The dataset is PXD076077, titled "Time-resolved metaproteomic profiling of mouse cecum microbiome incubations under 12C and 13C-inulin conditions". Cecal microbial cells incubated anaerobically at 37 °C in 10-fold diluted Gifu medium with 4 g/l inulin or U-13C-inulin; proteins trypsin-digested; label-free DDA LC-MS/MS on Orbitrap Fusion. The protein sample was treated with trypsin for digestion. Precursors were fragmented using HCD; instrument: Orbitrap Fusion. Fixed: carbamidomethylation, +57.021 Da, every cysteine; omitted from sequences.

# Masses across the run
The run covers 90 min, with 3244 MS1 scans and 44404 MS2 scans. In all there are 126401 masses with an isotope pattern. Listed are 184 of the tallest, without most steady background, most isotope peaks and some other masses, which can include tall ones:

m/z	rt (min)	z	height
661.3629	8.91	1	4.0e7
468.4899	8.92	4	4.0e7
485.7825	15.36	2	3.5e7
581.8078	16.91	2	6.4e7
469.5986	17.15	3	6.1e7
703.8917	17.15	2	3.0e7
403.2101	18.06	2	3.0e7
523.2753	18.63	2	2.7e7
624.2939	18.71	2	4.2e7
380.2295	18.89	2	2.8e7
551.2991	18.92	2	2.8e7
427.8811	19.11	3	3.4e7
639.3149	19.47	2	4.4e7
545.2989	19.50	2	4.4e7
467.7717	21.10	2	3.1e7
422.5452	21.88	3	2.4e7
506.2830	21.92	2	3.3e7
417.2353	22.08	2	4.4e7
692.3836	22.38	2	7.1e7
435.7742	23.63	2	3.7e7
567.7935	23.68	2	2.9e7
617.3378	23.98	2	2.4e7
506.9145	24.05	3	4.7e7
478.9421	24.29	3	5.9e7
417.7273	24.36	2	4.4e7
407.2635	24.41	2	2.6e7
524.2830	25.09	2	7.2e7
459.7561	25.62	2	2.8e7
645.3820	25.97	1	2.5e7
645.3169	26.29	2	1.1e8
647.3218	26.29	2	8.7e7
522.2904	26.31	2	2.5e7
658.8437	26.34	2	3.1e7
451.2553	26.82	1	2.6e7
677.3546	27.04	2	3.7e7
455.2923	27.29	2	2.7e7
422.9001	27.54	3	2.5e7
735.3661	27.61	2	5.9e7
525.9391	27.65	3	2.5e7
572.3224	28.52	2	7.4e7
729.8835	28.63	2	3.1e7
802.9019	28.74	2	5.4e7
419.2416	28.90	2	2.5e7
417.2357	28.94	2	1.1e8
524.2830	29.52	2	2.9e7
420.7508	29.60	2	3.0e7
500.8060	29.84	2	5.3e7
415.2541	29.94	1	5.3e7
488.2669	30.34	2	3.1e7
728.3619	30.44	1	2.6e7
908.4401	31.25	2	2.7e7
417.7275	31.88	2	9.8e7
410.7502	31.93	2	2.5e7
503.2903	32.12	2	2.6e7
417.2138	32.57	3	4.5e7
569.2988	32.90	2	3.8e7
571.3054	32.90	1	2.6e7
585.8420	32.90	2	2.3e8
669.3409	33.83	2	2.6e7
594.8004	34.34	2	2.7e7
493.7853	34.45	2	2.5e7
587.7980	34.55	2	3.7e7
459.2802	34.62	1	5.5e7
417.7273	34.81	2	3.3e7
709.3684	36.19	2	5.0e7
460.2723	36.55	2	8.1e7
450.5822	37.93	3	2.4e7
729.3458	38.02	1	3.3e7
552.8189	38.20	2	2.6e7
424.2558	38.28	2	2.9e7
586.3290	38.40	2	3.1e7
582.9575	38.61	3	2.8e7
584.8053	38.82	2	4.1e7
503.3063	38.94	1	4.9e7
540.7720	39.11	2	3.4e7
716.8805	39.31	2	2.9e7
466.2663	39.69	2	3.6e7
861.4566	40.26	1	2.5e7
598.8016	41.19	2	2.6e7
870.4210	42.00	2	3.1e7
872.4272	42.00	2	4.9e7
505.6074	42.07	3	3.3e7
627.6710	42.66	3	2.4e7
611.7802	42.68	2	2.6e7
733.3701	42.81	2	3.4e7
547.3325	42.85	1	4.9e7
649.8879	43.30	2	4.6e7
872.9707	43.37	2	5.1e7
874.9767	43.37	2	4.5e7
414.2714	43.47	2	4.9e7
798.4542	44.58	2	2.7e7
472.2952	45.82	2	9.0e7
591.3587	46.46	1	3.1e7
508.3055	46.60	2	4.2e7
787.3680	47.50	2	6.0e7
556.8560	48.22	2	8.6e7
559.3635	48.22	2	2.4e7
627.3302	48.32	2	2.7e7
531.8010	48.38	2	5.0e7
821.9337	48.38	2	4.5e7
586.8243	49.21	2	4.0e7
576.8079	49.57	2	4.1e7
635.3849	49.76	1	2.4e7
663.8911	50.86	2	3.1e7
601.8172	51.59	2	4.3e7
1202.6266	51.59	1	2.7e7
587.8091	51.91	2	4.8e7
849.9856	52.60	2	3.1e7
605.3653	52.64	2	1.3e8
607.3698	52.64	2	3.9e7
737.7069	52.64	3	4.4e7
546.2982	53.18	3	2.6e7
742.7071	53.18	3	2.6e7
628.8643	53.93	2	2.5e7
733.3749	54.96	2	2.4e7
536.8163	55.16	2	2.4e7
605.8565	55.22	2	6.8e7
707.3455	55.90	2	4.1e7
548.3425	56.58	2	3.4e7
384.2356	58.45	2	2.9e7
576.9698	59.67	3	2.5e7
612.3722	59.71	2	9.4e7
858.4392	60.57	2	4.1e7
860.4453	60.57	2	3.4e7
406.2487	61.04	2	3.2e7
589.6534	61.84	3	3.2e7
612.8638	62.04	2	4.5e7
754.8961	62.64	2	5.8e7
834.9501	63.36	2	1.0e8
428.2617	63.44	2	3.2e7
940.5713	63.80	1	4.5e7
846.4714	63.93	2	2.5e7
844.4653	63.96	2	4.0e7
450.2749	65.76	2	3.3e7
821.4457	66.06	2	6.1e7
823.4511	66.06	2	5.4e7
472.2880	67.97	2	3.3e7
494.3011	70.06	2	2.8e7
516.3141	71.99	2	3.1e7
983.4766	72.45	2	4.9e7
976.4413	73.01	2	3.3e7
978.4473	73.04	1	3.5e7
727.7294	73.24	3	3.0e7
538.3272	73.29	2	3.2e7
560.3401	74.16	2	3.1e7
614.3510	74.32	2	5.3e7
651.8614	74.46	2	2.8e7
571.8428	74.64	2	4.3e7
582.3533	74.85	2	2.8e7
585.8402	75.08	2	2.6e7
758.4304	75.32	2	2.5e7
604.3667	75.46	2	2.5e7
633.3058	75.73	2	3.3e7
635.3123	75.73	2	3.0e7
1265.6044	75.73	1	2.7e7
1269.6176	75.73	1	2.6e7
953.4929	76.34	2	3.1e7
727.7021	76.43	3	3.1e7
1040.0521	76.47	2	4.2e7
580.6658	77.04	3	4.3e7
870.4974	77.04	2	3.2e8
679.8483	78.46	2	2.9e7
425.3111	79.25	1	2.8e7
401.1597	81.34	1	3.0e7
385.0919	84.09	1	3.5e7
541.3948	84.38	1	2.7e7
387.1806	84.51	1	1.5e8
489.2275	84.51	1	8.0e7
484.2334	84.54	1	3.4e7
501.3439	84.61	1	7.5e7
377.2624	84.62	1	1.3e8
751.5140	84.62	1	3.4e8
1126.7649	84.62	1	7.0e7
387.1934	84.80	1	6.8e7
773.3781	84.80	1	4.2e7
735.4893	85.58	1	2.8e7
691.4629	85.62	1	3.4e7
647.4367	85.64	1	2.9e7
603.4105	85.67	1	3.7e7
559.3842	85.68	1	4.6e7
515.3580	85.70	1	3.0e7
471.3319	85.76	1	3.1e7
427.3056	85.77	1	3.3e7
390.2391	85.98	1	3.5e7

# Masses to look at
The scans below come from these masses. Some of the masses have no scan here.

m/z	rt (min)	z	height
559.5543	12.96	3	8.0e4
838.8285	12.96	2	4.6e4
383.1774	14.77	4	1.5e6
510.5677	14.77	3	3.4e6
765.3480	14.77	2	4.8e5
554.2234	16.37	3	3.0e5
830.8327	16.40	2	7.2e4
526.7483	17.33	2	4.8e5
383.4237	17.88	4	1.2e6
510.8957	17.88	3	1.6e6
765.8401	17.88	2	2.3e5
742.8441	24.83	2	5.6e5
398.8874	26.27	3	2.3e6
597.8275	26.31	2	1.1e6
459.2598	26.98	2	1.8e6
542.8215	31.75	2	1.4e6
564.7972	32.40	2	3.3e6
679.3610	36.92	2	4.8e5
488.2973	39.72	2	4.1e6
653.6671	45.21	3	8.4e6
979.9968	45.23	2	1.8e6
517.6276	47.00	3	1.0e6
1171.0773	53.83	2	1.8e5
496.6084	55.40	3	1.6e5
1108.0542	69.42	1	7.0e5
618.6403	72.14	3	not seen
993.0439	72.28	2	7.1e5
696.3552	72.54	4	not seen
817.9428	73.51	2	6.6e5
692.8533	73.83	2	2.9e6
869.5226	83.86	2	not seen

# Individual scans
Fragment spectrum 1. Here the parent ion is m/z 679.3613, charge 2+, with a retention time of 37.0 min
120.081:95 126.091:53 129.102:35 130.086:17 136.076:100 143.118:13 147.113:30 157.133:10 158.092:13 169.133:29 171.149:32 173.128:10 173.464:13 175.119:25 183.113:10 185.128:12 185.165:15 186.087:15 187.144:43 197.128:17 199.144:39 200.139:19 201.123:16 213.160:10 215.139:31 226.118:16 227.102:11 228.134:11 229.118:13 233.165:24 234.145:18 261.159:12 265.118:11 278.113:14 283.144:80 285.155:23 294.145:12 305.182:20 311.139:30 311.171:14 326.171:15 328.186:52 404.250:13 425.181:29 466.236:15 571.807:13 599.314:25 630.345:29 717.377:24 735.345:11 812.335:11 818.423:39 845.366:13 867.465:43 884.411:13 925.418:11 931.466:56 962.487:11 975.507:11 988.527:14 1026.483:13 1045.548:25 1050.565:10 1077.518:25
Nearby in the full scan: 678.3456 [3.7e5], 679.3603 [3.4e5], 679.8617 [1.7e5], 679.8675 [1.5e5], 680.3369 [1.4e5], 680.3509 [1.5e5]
Sequence: VVEVPVGDAM[+15.9949]IGR (confidence 90%)
Fragment ions: 175.119 [y1] | 735.345 [y7] | 931.466 [y9] | 466.236 [y9^2] | 199.144 [b2] | 328.186 [b3] | 158.092 [y1-NH3] | 867.465 [y9-CH4SO] | 171.149 [a2]
Probable co-eluting peptide: FYNLTSPEVASK/2 at m/z 678.35, with 147.113 [y1] | 234.145 [y2] | 305.182 [y3] | 311.139 [b2] | 404.250 [y4] | 425.181 [b3] | 630.345 [y6] | 717.377 [y7] | 818.423 [y8] | 1045.548 [y10]

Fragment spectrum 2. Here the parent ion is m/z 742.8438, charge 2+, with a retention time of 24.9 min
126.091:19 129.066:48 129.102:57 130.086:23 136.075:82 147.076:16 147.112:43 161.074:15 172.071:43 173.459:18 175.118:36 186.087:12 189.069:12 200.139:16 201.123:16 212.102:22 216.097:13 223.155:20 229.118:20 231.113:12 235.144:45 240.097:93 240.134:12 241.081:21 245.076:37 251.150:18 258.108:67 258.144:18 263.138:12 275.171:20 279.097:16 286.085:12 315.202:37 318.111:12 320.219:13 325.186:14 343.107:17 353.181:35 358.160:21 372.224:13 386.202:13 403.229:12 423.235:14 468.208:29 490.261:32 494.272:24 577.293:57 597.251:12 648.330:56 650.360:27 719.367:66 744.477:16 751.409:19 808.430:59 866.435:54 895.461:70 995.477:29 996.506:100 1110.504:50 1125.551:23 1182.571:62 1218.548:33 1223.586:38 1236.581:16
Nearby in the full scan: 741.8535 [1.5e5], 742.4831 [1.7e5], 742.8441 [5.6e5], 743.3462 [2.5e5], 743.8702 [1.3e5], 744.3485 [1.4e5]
Sequence: GNMGETSGTGVAFTR (confidence 99%)
Fragment ions: 175.118 [y1] | 423.235 [y3] | 494.272 [y4] | 650.360 [y6] | 751.409 [y7] | 808.430 [y8] | 895.461 [y9] | 996.506 [y10] | 1125.551 [y11] | 1182.571 [y12] | 172.071 [b2] | 286.085 [b3-NH3] | 343.107 [b4-NH3] | 216.097 [GTG internal] | 240.134 [TGV-H2O internal] | 258.144 [TGV internal] | 318.111 [MGE internal]

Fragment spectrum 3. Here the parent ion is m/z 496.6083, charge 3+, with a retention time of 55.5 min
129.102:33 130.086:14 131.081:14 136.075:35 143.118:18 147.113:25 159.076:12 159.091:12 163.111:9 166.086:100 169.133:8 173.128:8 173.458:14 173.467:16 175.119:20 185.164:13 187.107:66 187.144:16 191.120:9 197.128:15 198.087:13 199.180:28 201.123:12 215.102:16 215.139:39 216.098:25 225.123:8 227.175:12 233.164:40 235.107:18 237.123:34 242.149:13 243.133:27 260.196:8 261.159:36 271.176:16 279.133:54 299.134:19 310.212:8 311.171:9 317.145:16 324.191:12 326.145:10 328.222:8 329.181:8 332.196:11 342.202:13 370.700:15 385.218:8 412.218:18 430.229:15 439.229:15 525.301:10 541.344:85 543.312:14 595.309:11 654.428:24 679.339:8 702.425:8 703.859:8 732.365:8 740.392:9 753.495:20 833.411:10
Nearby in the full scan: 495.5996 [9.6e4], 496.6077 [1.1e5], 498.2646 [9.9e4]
Sequence: DVLLTLTHN[+0.9840]GYIK (confidence 80%)
Fragment ions: 147.113 [y1] | 260.196 [y2] | 595.309 [y5] | 732.365 [y6] | 833.411 [y7] | 215.102 [b2] | 129.102 [y1-H2O] | 130.086 [y1-NH3] | 187.107 [a2] | 136.075 [immonium Y]

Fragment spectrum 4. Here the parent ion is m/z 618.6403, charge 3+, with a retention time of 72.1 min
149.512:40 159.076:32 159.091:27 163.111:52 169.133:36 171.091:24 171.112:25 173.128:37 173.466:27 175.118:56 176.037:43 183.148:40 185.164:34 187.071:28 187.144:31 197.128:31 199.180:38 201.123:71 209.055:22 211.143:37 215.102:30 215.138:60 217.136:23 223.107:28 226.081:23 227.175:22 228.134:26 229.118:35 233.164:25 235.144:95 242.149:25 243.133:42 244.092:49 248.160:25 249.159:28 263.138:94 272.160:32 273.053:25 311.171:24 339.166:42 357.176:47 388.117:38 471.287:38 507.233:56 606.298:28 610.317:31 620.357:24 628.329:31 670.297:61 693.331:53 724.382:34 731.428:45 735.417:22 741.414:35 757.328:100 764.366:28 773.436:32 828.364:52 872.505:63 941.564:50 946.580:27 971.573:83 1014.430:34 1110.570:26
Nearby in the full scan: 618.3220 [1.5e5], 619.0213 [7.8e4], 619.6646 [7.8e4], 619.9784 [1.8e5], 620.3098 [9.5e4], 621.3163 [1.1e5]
Sequence: ENLITGLVDAASYNM[+15.9949]AR (confidence 75%) / ENLLTGLVDAASYNM[+15.9949]AR (confidence 25%)
The I/L forms fit the peaks equally well.
Fragment ions under the best match: 175.118 [y1] | 507.233 [y4] | 670.297 [y5] | 757.328 [y6] | 828.364 [y7] | 1014.430 [y9] | 244.092 [b2] | 357.176 [b3] | 628.329 [b6] | 741.414 [b7] | 606.298 [y5-CH4SO] | 693.331 [y6-CH4SO] | 764.366 [y7-CH4SO] | 226.081 [b2-H2O] | 339.166 [b3-H2O] | 610.317 [b6-H2O] | 724.382 [b7-NH3] | 272.160 [ITG internal]

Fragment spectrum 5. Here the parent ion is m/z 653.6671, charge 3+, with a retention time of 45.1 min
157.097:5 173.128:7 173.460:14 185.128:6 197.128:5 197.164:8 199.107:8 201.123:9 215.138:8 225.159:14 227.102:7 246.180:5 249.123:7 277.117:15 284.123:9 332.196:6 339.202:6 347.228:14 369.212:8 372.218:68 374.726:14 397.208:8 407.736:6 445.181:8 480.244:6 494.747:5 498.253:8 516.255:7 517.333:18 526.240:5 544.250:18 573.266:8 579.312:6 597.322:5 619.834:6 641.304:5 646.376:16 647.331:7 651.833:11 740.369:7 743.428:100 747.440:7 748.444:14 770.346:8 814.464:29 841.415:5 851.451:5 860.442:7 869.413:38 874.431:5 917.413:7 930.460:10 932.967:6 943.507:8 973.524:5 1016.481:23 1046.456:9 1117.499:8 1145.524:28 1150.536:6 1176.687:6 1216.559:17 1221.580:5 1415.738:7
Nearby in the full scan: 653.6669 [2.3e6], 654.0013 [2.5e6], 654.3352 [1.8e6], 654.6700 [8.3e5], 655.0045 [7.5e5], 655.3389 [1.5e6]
Sequence: VGYSHPVEFEAPEGITVK (confidence 99%)
Fragment ions: 246.180 [y2] | 347.228 [y3] | 517.333 [y5] | 646.376 [y6] | 743.428 [y7] | 372.218 [y7^2] | 814.464 [y8] | 407.736 [y8^2] | 943.507 [y9] | 1415.738 [y13] | 930.460 [y17^2] | 157.097 [b2] | 544.250 [b5] | 641.304 [b6] | 740.369 [b7] | 869.413 [b8] | 1016.481 [b9] | 1145.524 [b10] | 573.266 [b10^2] | 1216.559 [b11] | 526.240 [b5-H2O] | 516.255 [a5] | 841.415 [a8] | 173.128 [TV-CO internal] | 197.128 [PV internal] | 199.107 [PE-CO internal] | 201.123 [TV internal] | 215.138 [IT internal] | 227.102 [PE internal] | 249.123 [EF-CO internal] | 277.117 [EF internal] | 284.123 [PEG internal] | 397.208 [PEGI internal] | 445.181 [GYSH internal] | 498.253 [PEGIT internal] | 597.322 [PEGITV internal]

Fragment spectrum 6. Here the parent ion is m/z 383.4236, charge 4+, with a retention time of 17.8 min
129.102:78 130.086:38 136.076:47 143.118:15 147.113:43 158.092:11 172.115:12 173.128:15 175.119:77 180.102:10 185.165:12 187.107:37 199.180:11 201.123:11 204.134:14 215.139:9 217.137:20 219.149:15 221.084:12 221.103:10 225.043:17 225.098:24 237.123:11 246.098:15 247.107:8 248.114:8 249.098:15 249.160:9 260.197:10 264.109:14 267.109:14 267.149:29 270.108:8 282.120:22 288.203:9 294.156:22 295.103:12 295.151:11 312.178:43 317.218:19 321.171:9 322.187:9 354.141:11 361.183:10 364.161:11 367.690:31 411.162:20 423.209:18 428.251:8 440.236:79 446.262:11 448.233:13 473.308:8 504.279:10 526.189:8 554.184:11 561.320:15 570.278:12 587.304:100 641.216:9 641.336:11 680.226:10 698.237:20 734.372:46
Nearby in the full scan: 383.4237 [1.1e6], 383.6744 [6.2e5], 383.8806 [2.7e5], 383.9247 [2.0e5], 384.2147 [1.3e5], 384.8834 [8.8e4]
Sequence: GSHEN[+0.9840]GDVFFQHR (confidence 98%)
Fragment ions: 175.119 [y1] | 312.178 [y2] | 440.236 [y3] | 587.304 [y4] | 294.156 [y4^2] | 734.372 [y5] | 367.690 [y5^2] | 282.120 [b3] | 411.162 [b4] | 526.189 [b5] | 698.237 [b7] | 158.092 [y1-NH3] | 295.151 [y2-NH3] | 423.209 [y3-NH3] | 570.278 [y4-NH3] | 264.109 [b3-H2O] | 680.226 [b7-H2O] | 225.098 [SH internal] | 249.098 [HE-H2O internal] | 267.109 [HE internal] | 354.141 [SHE internal]

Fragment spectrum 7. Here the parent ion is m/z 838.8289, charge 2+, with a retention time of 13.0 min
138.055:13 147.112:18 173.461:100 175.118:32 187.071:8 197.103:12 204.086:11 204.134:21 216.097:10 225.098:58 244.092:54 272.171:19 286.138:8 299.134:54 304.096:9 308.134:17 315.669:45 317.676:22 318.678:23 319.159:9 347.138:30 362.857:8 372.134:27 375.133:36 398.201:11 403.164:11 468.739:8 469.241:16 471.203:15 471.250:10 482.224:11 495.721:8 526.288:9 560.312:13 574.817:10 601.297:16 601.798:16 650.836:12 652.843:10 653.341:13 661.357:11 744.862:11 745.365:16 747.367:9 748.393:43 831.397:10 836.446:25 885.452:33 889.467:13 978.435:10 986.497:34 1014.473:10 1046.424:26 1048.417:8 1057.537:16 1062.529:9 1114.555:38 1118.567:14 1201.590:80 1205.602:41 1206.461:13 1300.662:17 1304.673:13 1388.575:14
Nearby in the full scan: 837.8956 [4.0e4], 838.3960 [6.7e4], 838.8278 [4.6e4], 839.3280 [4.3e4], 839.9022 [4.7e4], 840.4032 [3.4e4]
Sequence: SHM[+15.9949]VCPSCGYYDGK (confidence 99%)
Fragment ions: 147.112 [y1] | 204.134 [y2] | 319.159 [y3] | 482.224 [y4] | 1046.424 [y9] | 1206.461 [y10] | 225.098 [b2] | 372.134 [b3] | 471.203 [b4] | 308.134 [b3-CH4SO] | 197.103 [a2]

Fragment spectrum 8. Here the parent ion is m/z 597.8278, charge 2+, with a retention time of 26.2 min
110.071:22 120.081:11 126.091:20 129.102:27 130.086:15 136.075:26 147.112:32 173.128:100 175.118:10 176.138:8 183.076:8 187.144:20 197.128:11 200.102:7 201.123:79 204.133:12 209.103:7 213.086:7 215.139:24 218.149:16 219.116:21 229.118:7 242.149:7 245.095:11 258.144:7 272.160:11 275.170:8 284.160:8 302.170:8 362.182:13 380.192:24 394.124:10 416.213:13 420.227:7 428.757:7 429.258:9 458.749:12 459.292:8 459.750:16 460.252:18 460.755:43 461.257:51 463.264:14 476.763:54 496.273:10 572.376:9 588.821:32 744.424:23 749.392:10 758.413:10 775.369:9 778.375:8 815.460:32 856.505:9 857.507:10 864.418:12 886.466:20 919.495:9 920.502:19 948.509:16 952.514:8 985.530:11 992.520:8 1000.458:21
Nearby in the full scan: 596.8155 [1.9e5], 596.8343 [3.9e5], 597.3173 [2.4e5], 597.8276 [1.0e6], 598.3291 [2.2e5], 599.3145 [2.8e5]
Sequence: ELHAGDIGALAK (confidence 75%) / ELHAGDIGAIAK (confidence 25%)
The I/L forms fit the peaks equally well.
Fragment ions under the best match: 147.112 [y1] | 218.149 [y2] | 459.292 [y5] | 572.376 [y6] | 744.424 [y8] | 815.460 [y9] | 952.514 [y10] | 476.763 [y10^2] | 380.192 [b3] | 864.418 [b9] | 129.102 [y1-H2O] | 130.086 [y1-NH3] | 201.123 [y2-NH3] | 362.182 [b3-H2O] | 775.369 [b8-H2O] | 215.139 [a2] | 588.821 [precursor-H2O^2] | 242.149 [IGA internal] | 110.071 [immonium H]

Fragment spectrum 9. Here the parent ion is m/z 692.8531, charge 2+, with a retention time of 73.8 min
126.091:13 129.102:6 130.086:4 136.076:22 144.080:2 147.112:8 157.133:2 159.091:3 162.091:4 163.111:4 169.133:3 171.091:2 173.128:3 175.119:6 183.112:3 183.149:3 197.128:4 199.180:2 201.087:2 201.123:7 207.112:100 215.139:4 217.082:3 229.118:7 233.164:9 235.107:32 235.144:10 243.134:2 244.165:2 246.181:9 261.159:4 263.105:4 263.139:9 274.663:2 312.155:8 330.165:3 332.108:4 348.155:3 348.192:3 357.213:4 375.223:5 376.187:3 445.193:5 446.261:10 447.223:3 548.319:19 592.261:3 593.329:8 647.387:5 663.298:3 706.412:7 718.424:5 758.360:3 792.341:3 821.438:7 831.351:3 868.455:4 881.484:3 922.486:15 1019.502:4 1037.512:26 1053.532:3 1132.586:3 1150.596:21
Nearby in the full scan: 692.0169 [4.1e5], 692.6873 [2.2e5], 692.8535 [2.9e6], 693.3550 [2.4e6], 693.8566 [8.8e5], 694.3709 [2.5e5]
Sequence: SFLDTDLFAEVK (confidence 99%)
Fragment ions: 147.112 [y1] | 246.181 [y2] | 375.223 [y3] | 446.261 [y4] | 593.329 [y5] | 706.412 [y6] | 821.438 [y7] | 922.486 [y8] | 1037.512 [y9] | 1150.596 [y10] | 235.107 [b2] | 348.192 [b3] | 129.102 [y1-H2O] | 130.086 [y1-NH3] | 357.213 [y3-H2O] | 1019.502 [y9-H2O] | 1132.586 [y10-H2O] | 207.112 [a2] | 201.087 [AE internal] | 201.123 [LD-CO internal] | 217.082 [DT internal] | 229.118 [LD internal] | 233.164 [FL-CO internal] | 261.159 [FL internal] | 312.155 [LDT-H2O internal] | 330.165 [LDT internal] | 332.108 [DTD internal] | 348.155 [FAE internal] | 376.187 [FLD internal] | 445.193 [LDTD internal] | 447.223 [DLFA internal]

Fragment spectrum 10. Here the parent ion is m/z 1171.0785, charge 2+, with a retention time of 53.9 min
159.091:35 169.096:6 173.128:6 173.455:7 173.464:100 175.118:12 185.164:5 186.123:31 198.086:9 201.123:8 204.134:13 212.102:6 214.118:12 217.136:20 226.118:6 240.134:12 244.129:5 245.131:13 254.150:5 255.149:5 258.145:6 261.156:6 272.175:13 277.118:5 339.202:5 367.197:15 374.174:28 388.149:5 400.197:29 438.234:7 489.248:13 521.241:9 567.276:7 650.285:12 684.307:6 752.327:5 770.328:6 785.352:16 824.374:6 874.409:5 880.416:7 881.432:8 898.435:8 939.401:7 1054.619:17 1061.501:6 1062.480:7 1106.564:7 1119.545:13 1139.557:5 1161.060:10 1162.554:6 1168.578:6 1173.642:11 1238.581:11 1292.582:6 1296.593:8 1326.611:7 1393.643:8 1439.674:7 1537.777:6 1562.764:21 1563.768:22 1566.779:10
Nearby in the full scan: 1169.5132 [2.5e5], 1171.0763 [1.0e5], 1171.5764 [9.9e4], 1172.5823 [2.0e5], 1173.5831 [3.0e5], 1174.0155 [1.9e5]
Sequence: MIEFEKPNITVVDQEEAYGK selected as M+1 (confidence 99%)
Fragment ions: 204.134 [y2] | 367.197 [y3] | 438.234 [y4] | 567.276 [y5] | 824.374 [y7] | 939.401 [y8] | 1238.581 [y11] | 1562.764 [y14] | 245.131 [b2] | 374.174 [b3] | 521.241 [b4] | 650.285 [b5] | 186.123 [y2-H2O] | 217.136 [a2] | 1563.768 [y14 M+1]

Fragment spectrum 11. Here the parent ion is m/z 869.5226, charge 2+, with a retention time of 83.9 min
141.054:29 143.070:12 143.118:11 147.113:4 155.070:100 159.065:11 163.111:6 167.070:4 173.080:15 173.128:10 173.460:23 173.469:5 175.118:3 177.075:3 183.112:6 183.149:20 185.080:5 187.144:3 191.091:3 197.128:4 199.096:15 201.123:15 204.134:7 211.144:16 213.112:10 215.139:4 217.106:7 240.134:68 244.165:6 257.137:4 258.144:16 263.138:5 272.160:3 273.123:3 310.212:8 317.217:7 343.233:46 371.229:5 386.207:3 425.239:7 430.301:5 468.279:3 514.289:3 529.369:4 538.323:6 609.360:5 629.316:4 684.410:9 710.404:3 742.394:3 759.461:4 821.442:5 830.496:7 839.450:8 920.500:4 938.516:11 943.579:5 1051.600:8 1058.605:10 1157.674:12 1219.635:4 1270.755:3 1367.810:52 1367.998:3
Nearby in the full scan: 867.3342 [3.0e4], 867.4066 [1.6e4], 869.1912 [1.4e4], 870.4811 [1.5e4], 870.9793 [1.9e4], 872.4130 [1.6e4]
Sequence: VTGIPIVDLATEVIIGK (confidence 99%)
Fragment ions: 147.113 [y1] | 204.134 [y2] | 317.217 [y3] | 430.301 [y4] | 529.369 [y5] | 759.461 [y7] | 830.496 [y8] | 943.579 [y9] | 1058.605 [y10] | 1157.674 [y11] | 1270.755 [y12] | 1367.810 [y13] | 684.410 [y13^2] | 201.123 [b2] | 258.144 [b3] | 371.229 [b4] | 468.279 [b5] | 183.112 [b2-H2O] | 240.134 [b3-H2O] | 173.128 [a2] | 343.233 [a4] | 272.160 [TGI internal] | 310.212 [PIV internal] | 425.239 [PIVD internal] | 538.323 [PIVDL internal] | 609.360 [PIVDLA internal]

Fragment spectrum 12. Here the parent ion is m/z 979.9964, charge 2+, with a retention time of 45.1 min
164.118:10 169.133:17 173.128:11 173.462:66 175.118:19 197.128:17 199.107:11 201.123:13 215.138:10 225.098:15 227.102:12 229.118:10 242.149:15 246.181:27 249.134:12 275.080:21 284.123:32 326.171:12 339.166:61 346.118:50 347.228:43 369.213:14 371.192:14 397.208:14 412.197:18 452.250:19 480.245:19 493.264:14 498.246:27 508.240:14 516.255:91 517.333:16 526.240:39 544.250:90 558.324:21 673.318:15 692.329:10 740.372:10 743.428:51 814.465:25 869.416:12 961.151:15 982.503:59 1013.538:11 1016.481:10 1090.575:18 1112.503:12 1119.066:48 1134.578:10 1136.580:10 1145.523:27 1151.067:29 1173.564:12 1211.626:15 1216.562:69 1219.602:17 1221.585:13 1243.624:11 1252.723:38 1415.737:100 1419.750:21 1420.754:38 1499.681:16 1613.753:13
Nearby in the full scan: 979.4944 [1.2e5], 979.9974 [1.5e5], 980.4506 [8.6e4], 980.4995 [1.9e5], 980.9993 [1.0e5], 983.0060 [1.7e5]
The same neutral mass as scan 5, in a different charge state and at about the same time. The peaks in common include that scan's b10, b11, y2, y3, y5, y7, y8 and y13.
Sequence: VGYSHPVEFEAPEGITVK (confidence 99%)
Fragment ions: 246.181 [y2] | 347.228 [y3] | 517.333 [y5] | 743.428 [y7] | 814.465 [y8] | 1090.575 [y10] | 1415.737 [y13] | 544.250 [b5] | 740.372 [b7] | 869.416 [b8] | 1016.481 [b9] | 1145.523 [b10] | 1216.562 [b11] | 1499.681 [b14] | 526.240 [b5-H2O] | 516.255 [a5] | 284.123 [PEG internal] | 326.171 [PVE internal] | 397.208 [PEGI internal] | 673.318 [PVEFEA internal]

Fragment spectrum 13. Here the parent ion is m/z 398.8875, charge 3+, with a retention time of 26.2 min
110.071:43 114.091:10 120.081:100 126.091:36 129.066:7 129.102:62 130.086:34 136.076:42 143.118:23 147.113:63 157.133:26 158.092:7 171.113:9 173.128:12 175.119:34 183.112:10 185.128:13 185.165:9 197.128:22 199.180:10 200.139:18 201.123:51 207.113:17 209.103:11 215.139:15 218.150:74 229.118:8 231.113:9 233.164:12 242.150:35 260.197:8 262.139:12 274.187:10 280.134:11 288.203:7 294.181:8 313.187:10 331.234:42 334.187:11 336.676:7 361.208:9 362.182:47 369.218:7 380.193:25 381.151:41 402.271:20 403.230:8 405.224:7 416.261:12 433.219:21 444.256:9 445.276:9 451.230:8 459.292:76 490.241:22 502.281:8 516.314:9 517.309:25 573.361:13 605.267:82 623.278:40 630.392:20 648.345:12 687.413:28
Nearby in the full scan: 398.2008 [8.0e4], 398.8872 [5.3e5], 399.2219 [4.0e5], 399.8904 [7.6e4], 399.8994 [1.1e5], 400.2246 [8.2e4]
Sequence: ELHAGDIGALAK (confidence 75%) / ELHAGDIGAIAK (confidence 25%)
The I/L forms fit the peaks equally well.
Fragment ions under the best match: 147.113 [y1] | 218.150 [y2] | 331.234 [y3] | 402.271 [y4] | 459.292 [y5] | 380.193 [b3] | 451.230 [b4] | 623.278 [b6] | 129.102 [y1-H2O] | 130.086 [y1-NH3] | 200.139 [y2-H2O] | 201.123 [y2-NH3] | 362.182 [b3-H2O] | 433.219 [b4-H2O] | 490.241 [b5-H2O] | 605.267 [b6-H2O] | 215.139 [a2] | 129.066 [AG internal] | 143.118 [IG-CO internal] | 157.133 [AL-CO internal] | 171.113 [IG internal] | 185.128 [AL internal] | 209.103 [HA internal] | 229.118 [DI internal] | 242.150 [IGA internal] | 313.187 [GALA internal] | 381.151 [HAGD internal] | 110.071 [immonium H]

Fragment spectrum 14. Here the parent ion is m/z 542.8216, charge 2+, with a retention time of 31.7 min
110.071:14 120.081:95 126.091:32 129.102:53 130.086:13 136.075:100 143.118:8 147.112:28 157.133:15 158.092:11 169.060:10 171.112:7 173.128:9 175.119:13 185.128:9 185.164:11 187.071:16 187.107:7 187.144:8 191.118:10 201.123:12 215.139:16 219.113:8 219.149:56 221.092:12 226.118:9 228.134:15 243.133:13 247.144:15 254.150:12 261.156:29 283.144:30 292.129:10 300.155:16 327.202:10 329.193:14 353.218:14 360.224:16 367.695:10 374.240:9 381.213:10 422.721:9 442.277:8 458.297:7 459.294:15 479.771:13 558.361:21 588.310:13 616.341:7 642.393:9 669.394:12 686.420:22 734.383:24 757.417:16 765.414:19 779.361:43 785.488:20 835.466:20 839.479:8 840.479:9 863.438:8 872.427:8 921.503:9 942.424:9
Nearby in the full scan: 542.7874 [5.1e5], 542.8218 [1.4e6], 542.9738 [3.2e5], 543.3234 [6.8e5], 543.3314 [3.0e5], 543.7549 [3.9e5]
Sequence: EGIVQVVVNK (confidence 99%)
Fragment ions: 147.112 [y1] | 261.156 [y2] | 360.224 [y3] | 459.294 [y4] | 558.361 [y5] | 686.420 [y6] | 785.488 [y7] | 187.071 [b2] | 300.155 [b3] | 129.102 [y1-H2O] | 130.086 [y1-NH3] | 669.394 [y6-NH3] | 169.060 [b2-H2O] | 381.213 [b4-H2O] | 921.503 [b9-NH3] | 327.202 [VQV internal]

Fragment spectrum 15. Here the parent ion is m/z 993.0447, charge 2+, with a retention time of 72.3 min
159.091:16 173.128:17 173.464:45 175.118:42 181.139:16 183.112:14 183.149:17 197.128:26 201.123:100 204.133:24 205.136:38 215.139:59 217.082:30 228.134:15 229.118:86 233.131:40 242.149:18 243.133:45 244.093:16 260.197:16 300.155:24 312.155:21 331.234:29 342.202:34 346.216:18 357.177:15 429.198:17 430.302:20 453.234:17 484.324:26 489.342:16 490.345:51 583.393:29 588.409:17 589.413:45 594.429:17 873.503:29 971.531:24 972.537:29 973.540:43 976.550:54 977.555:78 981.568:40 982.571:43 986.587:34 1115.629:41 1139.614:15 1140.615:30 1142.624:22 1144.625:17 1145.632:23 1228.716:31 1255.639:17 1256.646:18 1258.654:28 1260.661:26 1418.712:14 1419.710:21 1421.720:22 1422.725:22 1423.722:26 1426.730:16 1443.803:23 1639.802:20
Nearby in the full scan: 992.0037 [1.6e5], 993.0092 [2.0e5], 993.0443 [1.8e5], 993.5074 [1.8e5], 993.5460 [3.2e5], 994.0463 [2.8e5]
Sequence: EIIDASQLELTENVVAIK (confidence 99%)
Fragment ions: 260.197 [y2] | 331.234 [y3] | 430.302 [y4] | 873.503 [y8] | 986.587 [y9] | 1115.629 [y10] | 1228.716 [y11] | 1443.803 [y13] | 243.133 [b2] | 453.234 [b4-H2O] | 215.139 [a2]

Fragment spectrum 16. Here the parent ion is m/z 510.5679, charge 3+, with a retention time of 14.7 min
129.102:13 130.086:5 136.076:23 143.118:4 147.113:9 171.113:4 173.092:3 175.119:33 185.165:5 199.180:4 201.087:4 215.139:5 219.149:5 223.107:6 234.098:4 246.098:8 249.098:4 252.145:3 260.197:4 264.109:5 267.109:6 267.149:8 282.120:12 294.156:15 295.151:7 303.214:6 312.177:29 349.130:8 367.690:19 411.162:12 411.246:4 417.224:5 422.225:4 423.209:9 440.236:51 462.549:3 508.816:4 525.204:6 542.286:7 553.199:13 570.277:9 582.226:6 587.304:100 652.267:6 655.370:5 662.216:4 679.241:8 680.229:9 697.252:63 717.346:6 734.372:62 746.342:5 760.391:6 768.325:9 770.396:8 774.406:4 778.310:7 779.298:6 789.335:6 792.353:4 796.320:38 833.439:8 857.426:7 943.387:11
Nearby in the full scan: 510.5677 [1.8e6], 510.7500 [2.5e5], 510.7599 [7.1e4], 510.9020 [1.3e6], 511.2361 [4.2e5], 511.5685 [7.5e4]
Relative to scan 6, this peptide measures about 0.98 Da lighter. The peaks in common include scan 6's b4, y1, y2, y3, y4, y4^2, y5 and y5^2. Moved by the same mass: scan 6's b5 to 525.204, b7 to 697.252.
Sequence: GSHENGDVFFQHR (confidence 99%)
Fragment ions: 175.119 [y1] | 312.177 [y2] | 440.236 [y3] | 587.304 [y4] | 294.156 [y4^2] | 734.372 [y5] | 367.690 [y5^2] | 833.439 [y6] | 417.224 [y6^2] | 462.549 [y11^3] | 282.120 [b3] | 411.162 [b4] | 525.204 [b5] | 582.226 [b6] | 697.252 [b7] | 349.130 [b7^2] | 796.320 [b8] | 943.387 [b9] | 295.151 [y2-NH3] | 422.225 [y3-H2O] | 423.209 [y3-NH3] | 570.277 [y4-NH3] | 717.346 [y5-NH3] | 264.109 [b3-H2O] | 679.241 [b7-H2O] | 680.229 [b7-NH3] | 778.310 [b8-H2O] | 779.298 [b8-NH3] | 768.325 [a8] | 249.098 [HE-H2O internal] | 267.109 [HE internal]

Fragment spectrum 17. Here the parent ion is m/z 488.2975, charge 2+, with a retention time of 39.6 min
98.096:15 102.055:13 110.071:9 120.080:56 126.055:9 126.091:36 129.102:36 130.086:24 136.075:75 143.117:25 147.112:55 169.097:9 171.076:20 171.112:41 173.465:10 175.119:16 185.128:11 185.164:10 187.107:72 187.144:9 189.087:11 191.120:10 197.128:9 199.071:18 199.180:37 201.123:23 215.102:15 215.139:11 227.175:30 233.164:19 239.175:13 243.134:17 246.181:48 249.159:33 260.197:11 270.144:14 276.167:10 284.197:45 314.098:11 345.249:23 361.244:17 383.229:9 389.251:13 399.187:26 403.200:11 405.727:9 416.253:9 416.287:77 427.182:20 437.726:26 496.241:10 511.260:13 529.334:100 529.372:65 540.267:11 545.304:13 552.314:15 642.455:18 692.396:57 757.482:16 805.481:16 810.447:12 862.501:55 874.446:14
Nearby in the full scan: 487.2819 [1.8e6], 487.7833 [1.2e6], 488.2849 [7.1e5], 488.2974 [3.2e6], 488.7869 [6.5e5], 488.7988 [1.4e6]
Sequence: LGLYPATLK (confidence 99%)
Fragment ions: 147.112 [y1] | 260.197 [y2] | 361.244 [y3] | 529.334 [y5] | 692.396 [y6] | 805.481 [y7] | 862.501 [y8] | 171.112 [b2] | 284.197 [b3] | 129.102 [y1-H2O] | 130.086 [y1-NH3] | 143.117 [a2] | 270.144 [PAT internal] | 383.229 [PATL internal] | 136.075 [immonium Y]
Probable co-eluting peptide: ESDLLAVVK/2 at m/z 487.28, with 246.181 [y2] | 345.249 [y3] | 416.287 [y4] | 529.372 [y5] | 642.455 [y6] | 757.482 [y7]

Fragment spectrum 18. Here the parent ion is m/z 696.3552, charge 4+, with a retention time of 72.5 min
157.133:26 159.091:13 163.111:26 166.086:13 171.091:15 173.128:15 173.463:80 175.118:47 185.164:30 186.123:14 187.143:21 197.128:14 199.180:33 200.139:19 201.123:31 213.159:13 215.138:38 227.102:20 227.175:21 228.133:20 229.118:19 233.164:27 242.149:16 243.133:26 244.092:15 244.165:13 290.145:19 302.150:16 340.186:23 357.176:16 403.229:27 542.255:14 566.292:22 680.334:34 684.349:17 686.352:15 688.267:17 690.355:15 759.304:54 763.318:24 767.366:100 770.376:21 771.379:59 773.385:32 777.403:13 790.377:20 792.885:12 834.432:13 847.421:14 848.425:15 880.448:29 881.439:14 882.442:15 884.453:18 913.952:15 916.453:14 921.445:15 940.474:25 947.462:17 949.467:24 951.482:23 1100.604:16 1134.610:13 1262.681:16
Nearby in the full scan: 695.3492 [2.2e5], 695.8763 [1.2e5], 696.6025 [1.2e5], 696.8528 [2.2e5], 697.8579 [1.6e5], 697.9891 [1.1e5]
Sequence: not identified

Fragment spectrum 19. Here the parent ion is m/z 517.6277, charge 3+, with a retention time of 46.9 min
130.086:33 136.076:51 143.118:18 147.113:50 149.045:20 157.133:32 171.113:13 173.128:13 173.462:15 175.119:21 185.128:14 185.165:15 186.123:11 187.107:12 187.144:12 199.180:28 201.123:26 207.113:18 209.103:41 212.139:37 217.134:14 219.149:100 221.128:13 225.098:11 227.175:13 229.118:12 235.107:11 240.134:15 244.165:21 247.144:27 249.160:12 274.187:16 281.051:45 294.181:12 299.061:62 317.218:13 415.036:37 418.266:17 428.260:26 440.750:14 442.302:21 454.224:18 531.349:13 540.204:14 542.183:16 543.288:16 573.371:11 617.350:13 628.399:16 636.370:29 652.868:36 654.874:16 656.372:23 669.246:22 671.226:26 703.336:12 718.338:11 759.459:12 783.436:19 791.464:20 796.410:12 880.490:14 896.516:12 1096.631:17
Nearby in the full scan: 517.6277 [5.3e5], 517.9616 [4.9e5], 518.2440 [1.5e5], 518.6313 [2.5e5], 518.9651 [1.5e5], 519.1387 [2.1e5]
Sequence: FVAHSLHDIITGIK (confidence 99%)
Fragment ions: 147.113 [y1] | 317.218 [y3] | 418.266 [y4] | 531.349 [y5] | 759.459 [y7] | 896.516 [y8] | 1096.631 [y10] | 617.350 [y11^2] | 652.868 [y12^2] | 247.144 [b2] | 454.224 [b8^2] | 130.086 [y1-NH3] | 201.123 [y4-NH3^2] | 219.149 [a2]
Probable co-eluting peptide: HSSDDEPFSALAFK/3 at m/z 517.58, with 225.098 [b2] | 294.181 [y2] | 542.183 [b5] | 636.370 [y6] | 671.226 [b6] | 783.436 [y7] | 880.490 [y8]

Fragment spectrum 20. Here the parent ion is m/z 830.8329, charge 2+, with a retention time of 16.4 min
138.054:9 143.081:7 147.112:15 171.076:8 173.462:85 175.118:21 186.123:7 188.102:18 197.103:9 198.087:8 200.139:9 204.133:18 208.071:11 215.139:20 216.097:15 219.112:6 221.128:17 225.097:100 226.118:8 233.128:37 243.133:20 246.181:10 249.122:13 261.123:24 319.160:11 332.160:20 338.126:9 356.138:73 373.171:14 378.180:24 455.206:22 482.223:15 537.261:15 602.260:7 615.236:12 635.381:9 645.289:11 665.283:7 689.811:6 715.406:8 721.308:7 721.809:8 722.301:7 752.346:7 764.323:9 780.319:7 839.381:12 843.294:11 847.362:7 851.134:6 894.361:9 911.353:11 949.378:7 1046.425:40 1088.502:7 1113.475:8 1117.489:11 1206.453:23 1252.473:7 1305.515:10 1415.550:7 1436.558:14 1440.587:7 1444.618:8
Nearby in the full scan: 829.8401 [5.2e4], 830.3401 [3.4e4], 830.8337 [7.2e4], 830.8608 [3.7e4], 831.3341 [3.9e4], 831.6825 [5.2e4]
Against scan 7, this peptide measures about 15.99 Da lighter. Recurring here: scan 7's b2, y1, y2, y3, y4, y9 and y10. Moved by the same mass: that scan's b3 to 356.138, b4 to 455.206.
Sequence: SHMVCPSCGYYDGK (confidence 99%)
Fragment ions: 147.112 [y1] | 204.133 [y2] | 319.160 [y3] | 482.223 [y4] | 645.289 [y5] | 949.378 [y8] | 1046.425 [y9] | 1206.453 [y10] | 1305.515 [y11] | 1436.558 [y12] | 225.097 [b2] | 356.138 [b3] | 455.206 [b4] | 615.236 [b5] | 186.123 [y2-H2O] | 338.126 [b3-H2O] | 197.103 [a2]

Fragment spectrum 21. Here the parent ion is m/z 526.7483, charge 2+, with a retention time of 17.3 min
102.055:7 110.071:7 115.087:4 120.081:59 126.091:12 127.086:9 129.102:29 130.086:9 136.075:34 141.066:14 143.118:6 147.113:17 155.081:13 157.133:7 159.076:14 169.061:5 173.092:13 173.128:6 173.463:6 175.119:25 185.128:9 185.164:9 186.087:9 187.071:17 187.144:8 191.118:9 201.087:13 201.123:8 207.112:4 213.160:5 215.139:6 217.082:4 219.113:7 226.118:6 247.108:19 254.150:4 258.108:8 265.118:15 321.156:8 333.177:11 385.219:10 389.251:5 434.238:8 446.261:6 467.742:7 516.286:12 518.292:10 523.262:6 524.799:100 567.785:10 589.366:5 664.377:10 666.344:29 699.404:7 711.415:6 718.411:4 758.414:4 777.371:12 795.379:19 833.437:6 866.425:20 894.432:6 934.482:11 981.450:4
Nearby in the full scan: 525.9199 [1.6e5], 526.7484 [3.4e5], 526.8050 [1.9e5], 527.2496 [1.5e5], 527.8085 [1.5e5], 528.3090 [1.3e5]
Sequence: ADAEGYLGEK (confidence 99%)
Fragment ions: 147.113 [y1] | 333.177 [y3] | 446.261 [y4] | 666.344 [y6] | 866.425 [y8] | 981.450 [y9] | 187.071 [b2] | 258.108 [b3] | 129.102 [y1-H2O] | 130.086 [y1-NH3] | 777.371 [y7-H2O] | 169.061 [b2-H2O] | 159.076 [a2] | 102.055 [immonium E] | 136.075 [immonium Y]
Probable co-eluting peptide: EYFAETDETVNKK/3 at m/z 525.25, with 389.251 [y3] | 589.366 [y5] | 718.411 [y6] | 833.437 [y7] | 934.482 [y8]

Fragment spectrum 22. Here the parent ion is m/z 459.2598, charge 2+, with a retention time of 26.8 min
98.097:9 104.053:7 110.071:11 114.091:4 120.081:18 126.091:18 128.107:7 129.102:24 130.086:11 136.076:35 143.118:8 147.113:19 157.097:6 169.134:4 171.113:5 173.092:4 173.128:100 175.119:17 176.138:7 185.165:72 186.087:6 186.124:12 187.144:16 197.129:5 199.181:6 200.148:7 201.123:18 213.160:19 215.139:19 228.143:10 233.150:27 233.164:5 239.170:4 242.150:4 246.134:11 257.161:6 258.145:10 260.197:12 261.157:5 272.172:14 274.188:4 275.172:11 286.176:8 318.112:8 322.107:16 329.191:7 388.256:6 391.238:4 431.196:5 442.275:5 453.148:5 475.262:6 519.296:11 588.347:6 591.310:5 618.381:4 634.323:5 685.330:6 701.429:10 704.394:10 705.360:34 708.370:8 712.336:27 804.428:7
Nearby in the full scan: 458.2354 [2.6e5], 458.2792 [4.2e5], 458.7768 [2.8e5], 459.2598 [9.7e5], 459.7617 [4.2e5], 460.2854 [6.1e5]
Sequence: LVADMLQK (confidence 99%)
Fragment ions: 147.113 [y1] | 275.172 [y2] | 388.256 [y3] | 519.296 [y4] | 634.323 [y5] | 705.360 [y6] | 804.428 [y7] | 213.160 [b2] | 129.102 [y1-H2O] | 130.086 [y1-NH3] | 257.161 [y2-H2O] | 258.145 [y2-NH3] | 185.165 [a2] | 318.112 [ADM internal] | 431.196 [ADML internal] | 104.053 [immonium M]

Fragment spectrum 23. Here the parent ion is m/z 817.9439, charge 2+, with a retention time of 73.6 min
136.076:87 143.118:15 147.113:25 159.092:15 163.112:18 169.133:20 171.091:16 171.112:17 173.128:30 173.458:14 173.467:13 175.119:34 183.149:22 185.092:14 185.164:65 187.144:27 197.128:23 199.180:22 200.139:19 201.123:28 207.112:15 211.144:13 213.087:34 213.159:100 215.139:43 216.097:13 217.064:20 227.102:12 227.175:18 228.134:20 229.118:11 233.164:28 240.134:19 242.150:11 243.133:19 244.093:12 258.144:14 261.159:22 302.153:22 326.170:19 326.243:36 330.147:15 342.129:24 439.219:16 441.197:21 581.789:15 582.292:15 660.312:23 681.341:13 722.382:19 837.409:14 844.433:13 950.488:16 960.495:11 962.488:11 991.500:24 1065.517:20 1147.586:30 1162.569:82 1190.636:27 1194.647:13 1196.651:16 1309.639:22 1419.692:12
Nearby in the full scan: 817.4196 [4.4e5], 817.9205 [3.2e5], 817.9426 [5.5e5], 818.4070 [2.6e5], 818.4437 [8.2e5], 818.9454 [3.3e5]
Sequence: VLIFPDLDAGNIGYK (confidence 98%)
Fragment ions: 147.113 [y1] | 722.382 [y7] | 837.409 [y8] | 950.488 [y9] | 1065.517 [y10] | 1162.569 [y11] | 581.789 [y11^2] | 1309.639 [y12] | 213.159 [b2] | 326.243 [b3] | 185.164 [a2] | 244.093 [DAG internal] | 326.170 [PDL internal] | 441.197 [PDLD internal] | 136.076 [immonium Y] | 582.292 [y11^2 M+1]

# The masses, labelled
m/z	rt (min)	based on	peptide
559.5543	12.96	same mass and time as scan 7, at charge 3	SHM[+15.9949]VCPSCGYYDGK
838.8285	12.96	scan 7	SHM[+15.9949]VCPSCGYYDGK
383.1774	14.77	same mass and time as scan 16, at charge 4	GSHENGDVFFQHR
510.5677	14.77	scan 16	GSHENGDVFFQHR
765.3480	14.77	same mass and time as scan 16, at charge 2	GSHENGDVFFQHR
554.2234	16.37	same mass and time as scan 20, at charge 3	SHMVCPSCGYYDGK
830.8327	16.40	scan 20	SHMVCPSCGYYDGK
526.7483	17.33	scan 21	ADAEGYLGEK
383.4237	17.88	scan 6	GSHEN[+0.9840]GDVFFQHR
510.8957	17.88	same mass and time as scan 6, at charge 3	GSHEN[+0.9840]GDVFFQHR
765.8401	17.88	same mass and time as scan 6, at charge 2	GSHEN[+0.9840]GDVFFQHR
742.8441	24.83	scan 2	GNMGETSGTGVAFTR
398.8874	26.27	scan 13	ELHAGDIGALAK (I or L uncertain)
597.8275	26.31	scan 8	ELHAGDIGALAK (I or L uncertain)
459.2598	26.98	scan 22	LVADMLQK
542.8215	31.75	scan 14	EGIVQVVVNK
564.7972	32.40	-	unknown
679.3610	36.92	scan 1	VVEVPVGDAM[+15.9949]IGR
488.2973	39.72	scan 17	LGLYPATLK
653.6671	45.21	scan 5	VGYSHPVEFEAPEGITVK
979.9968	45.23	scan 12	VGYSHPVEFEAPEGITVK
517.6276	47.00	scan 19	FVAHSLHDIITGIK
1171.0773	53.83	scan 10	MIEFEKPNITVVDQEEAYGK selected as M+1
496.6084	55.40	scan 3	DVLLTLTHN[+0.9840]GYIK (uncertain)
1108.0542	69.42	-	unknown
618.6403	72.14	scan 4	ENLITGLVDAASYNM[+15.9949]AR (I or L uncertain)
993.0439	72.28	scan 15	EIIDASQLELTENVVAIK
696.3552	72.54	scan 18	unknown
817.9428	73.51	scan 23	VLIFPDLDAGNIGYK
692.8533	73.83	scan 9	SFLDTDLFAEVK
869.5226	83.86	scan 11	VTGIPIVDLATEVIIGK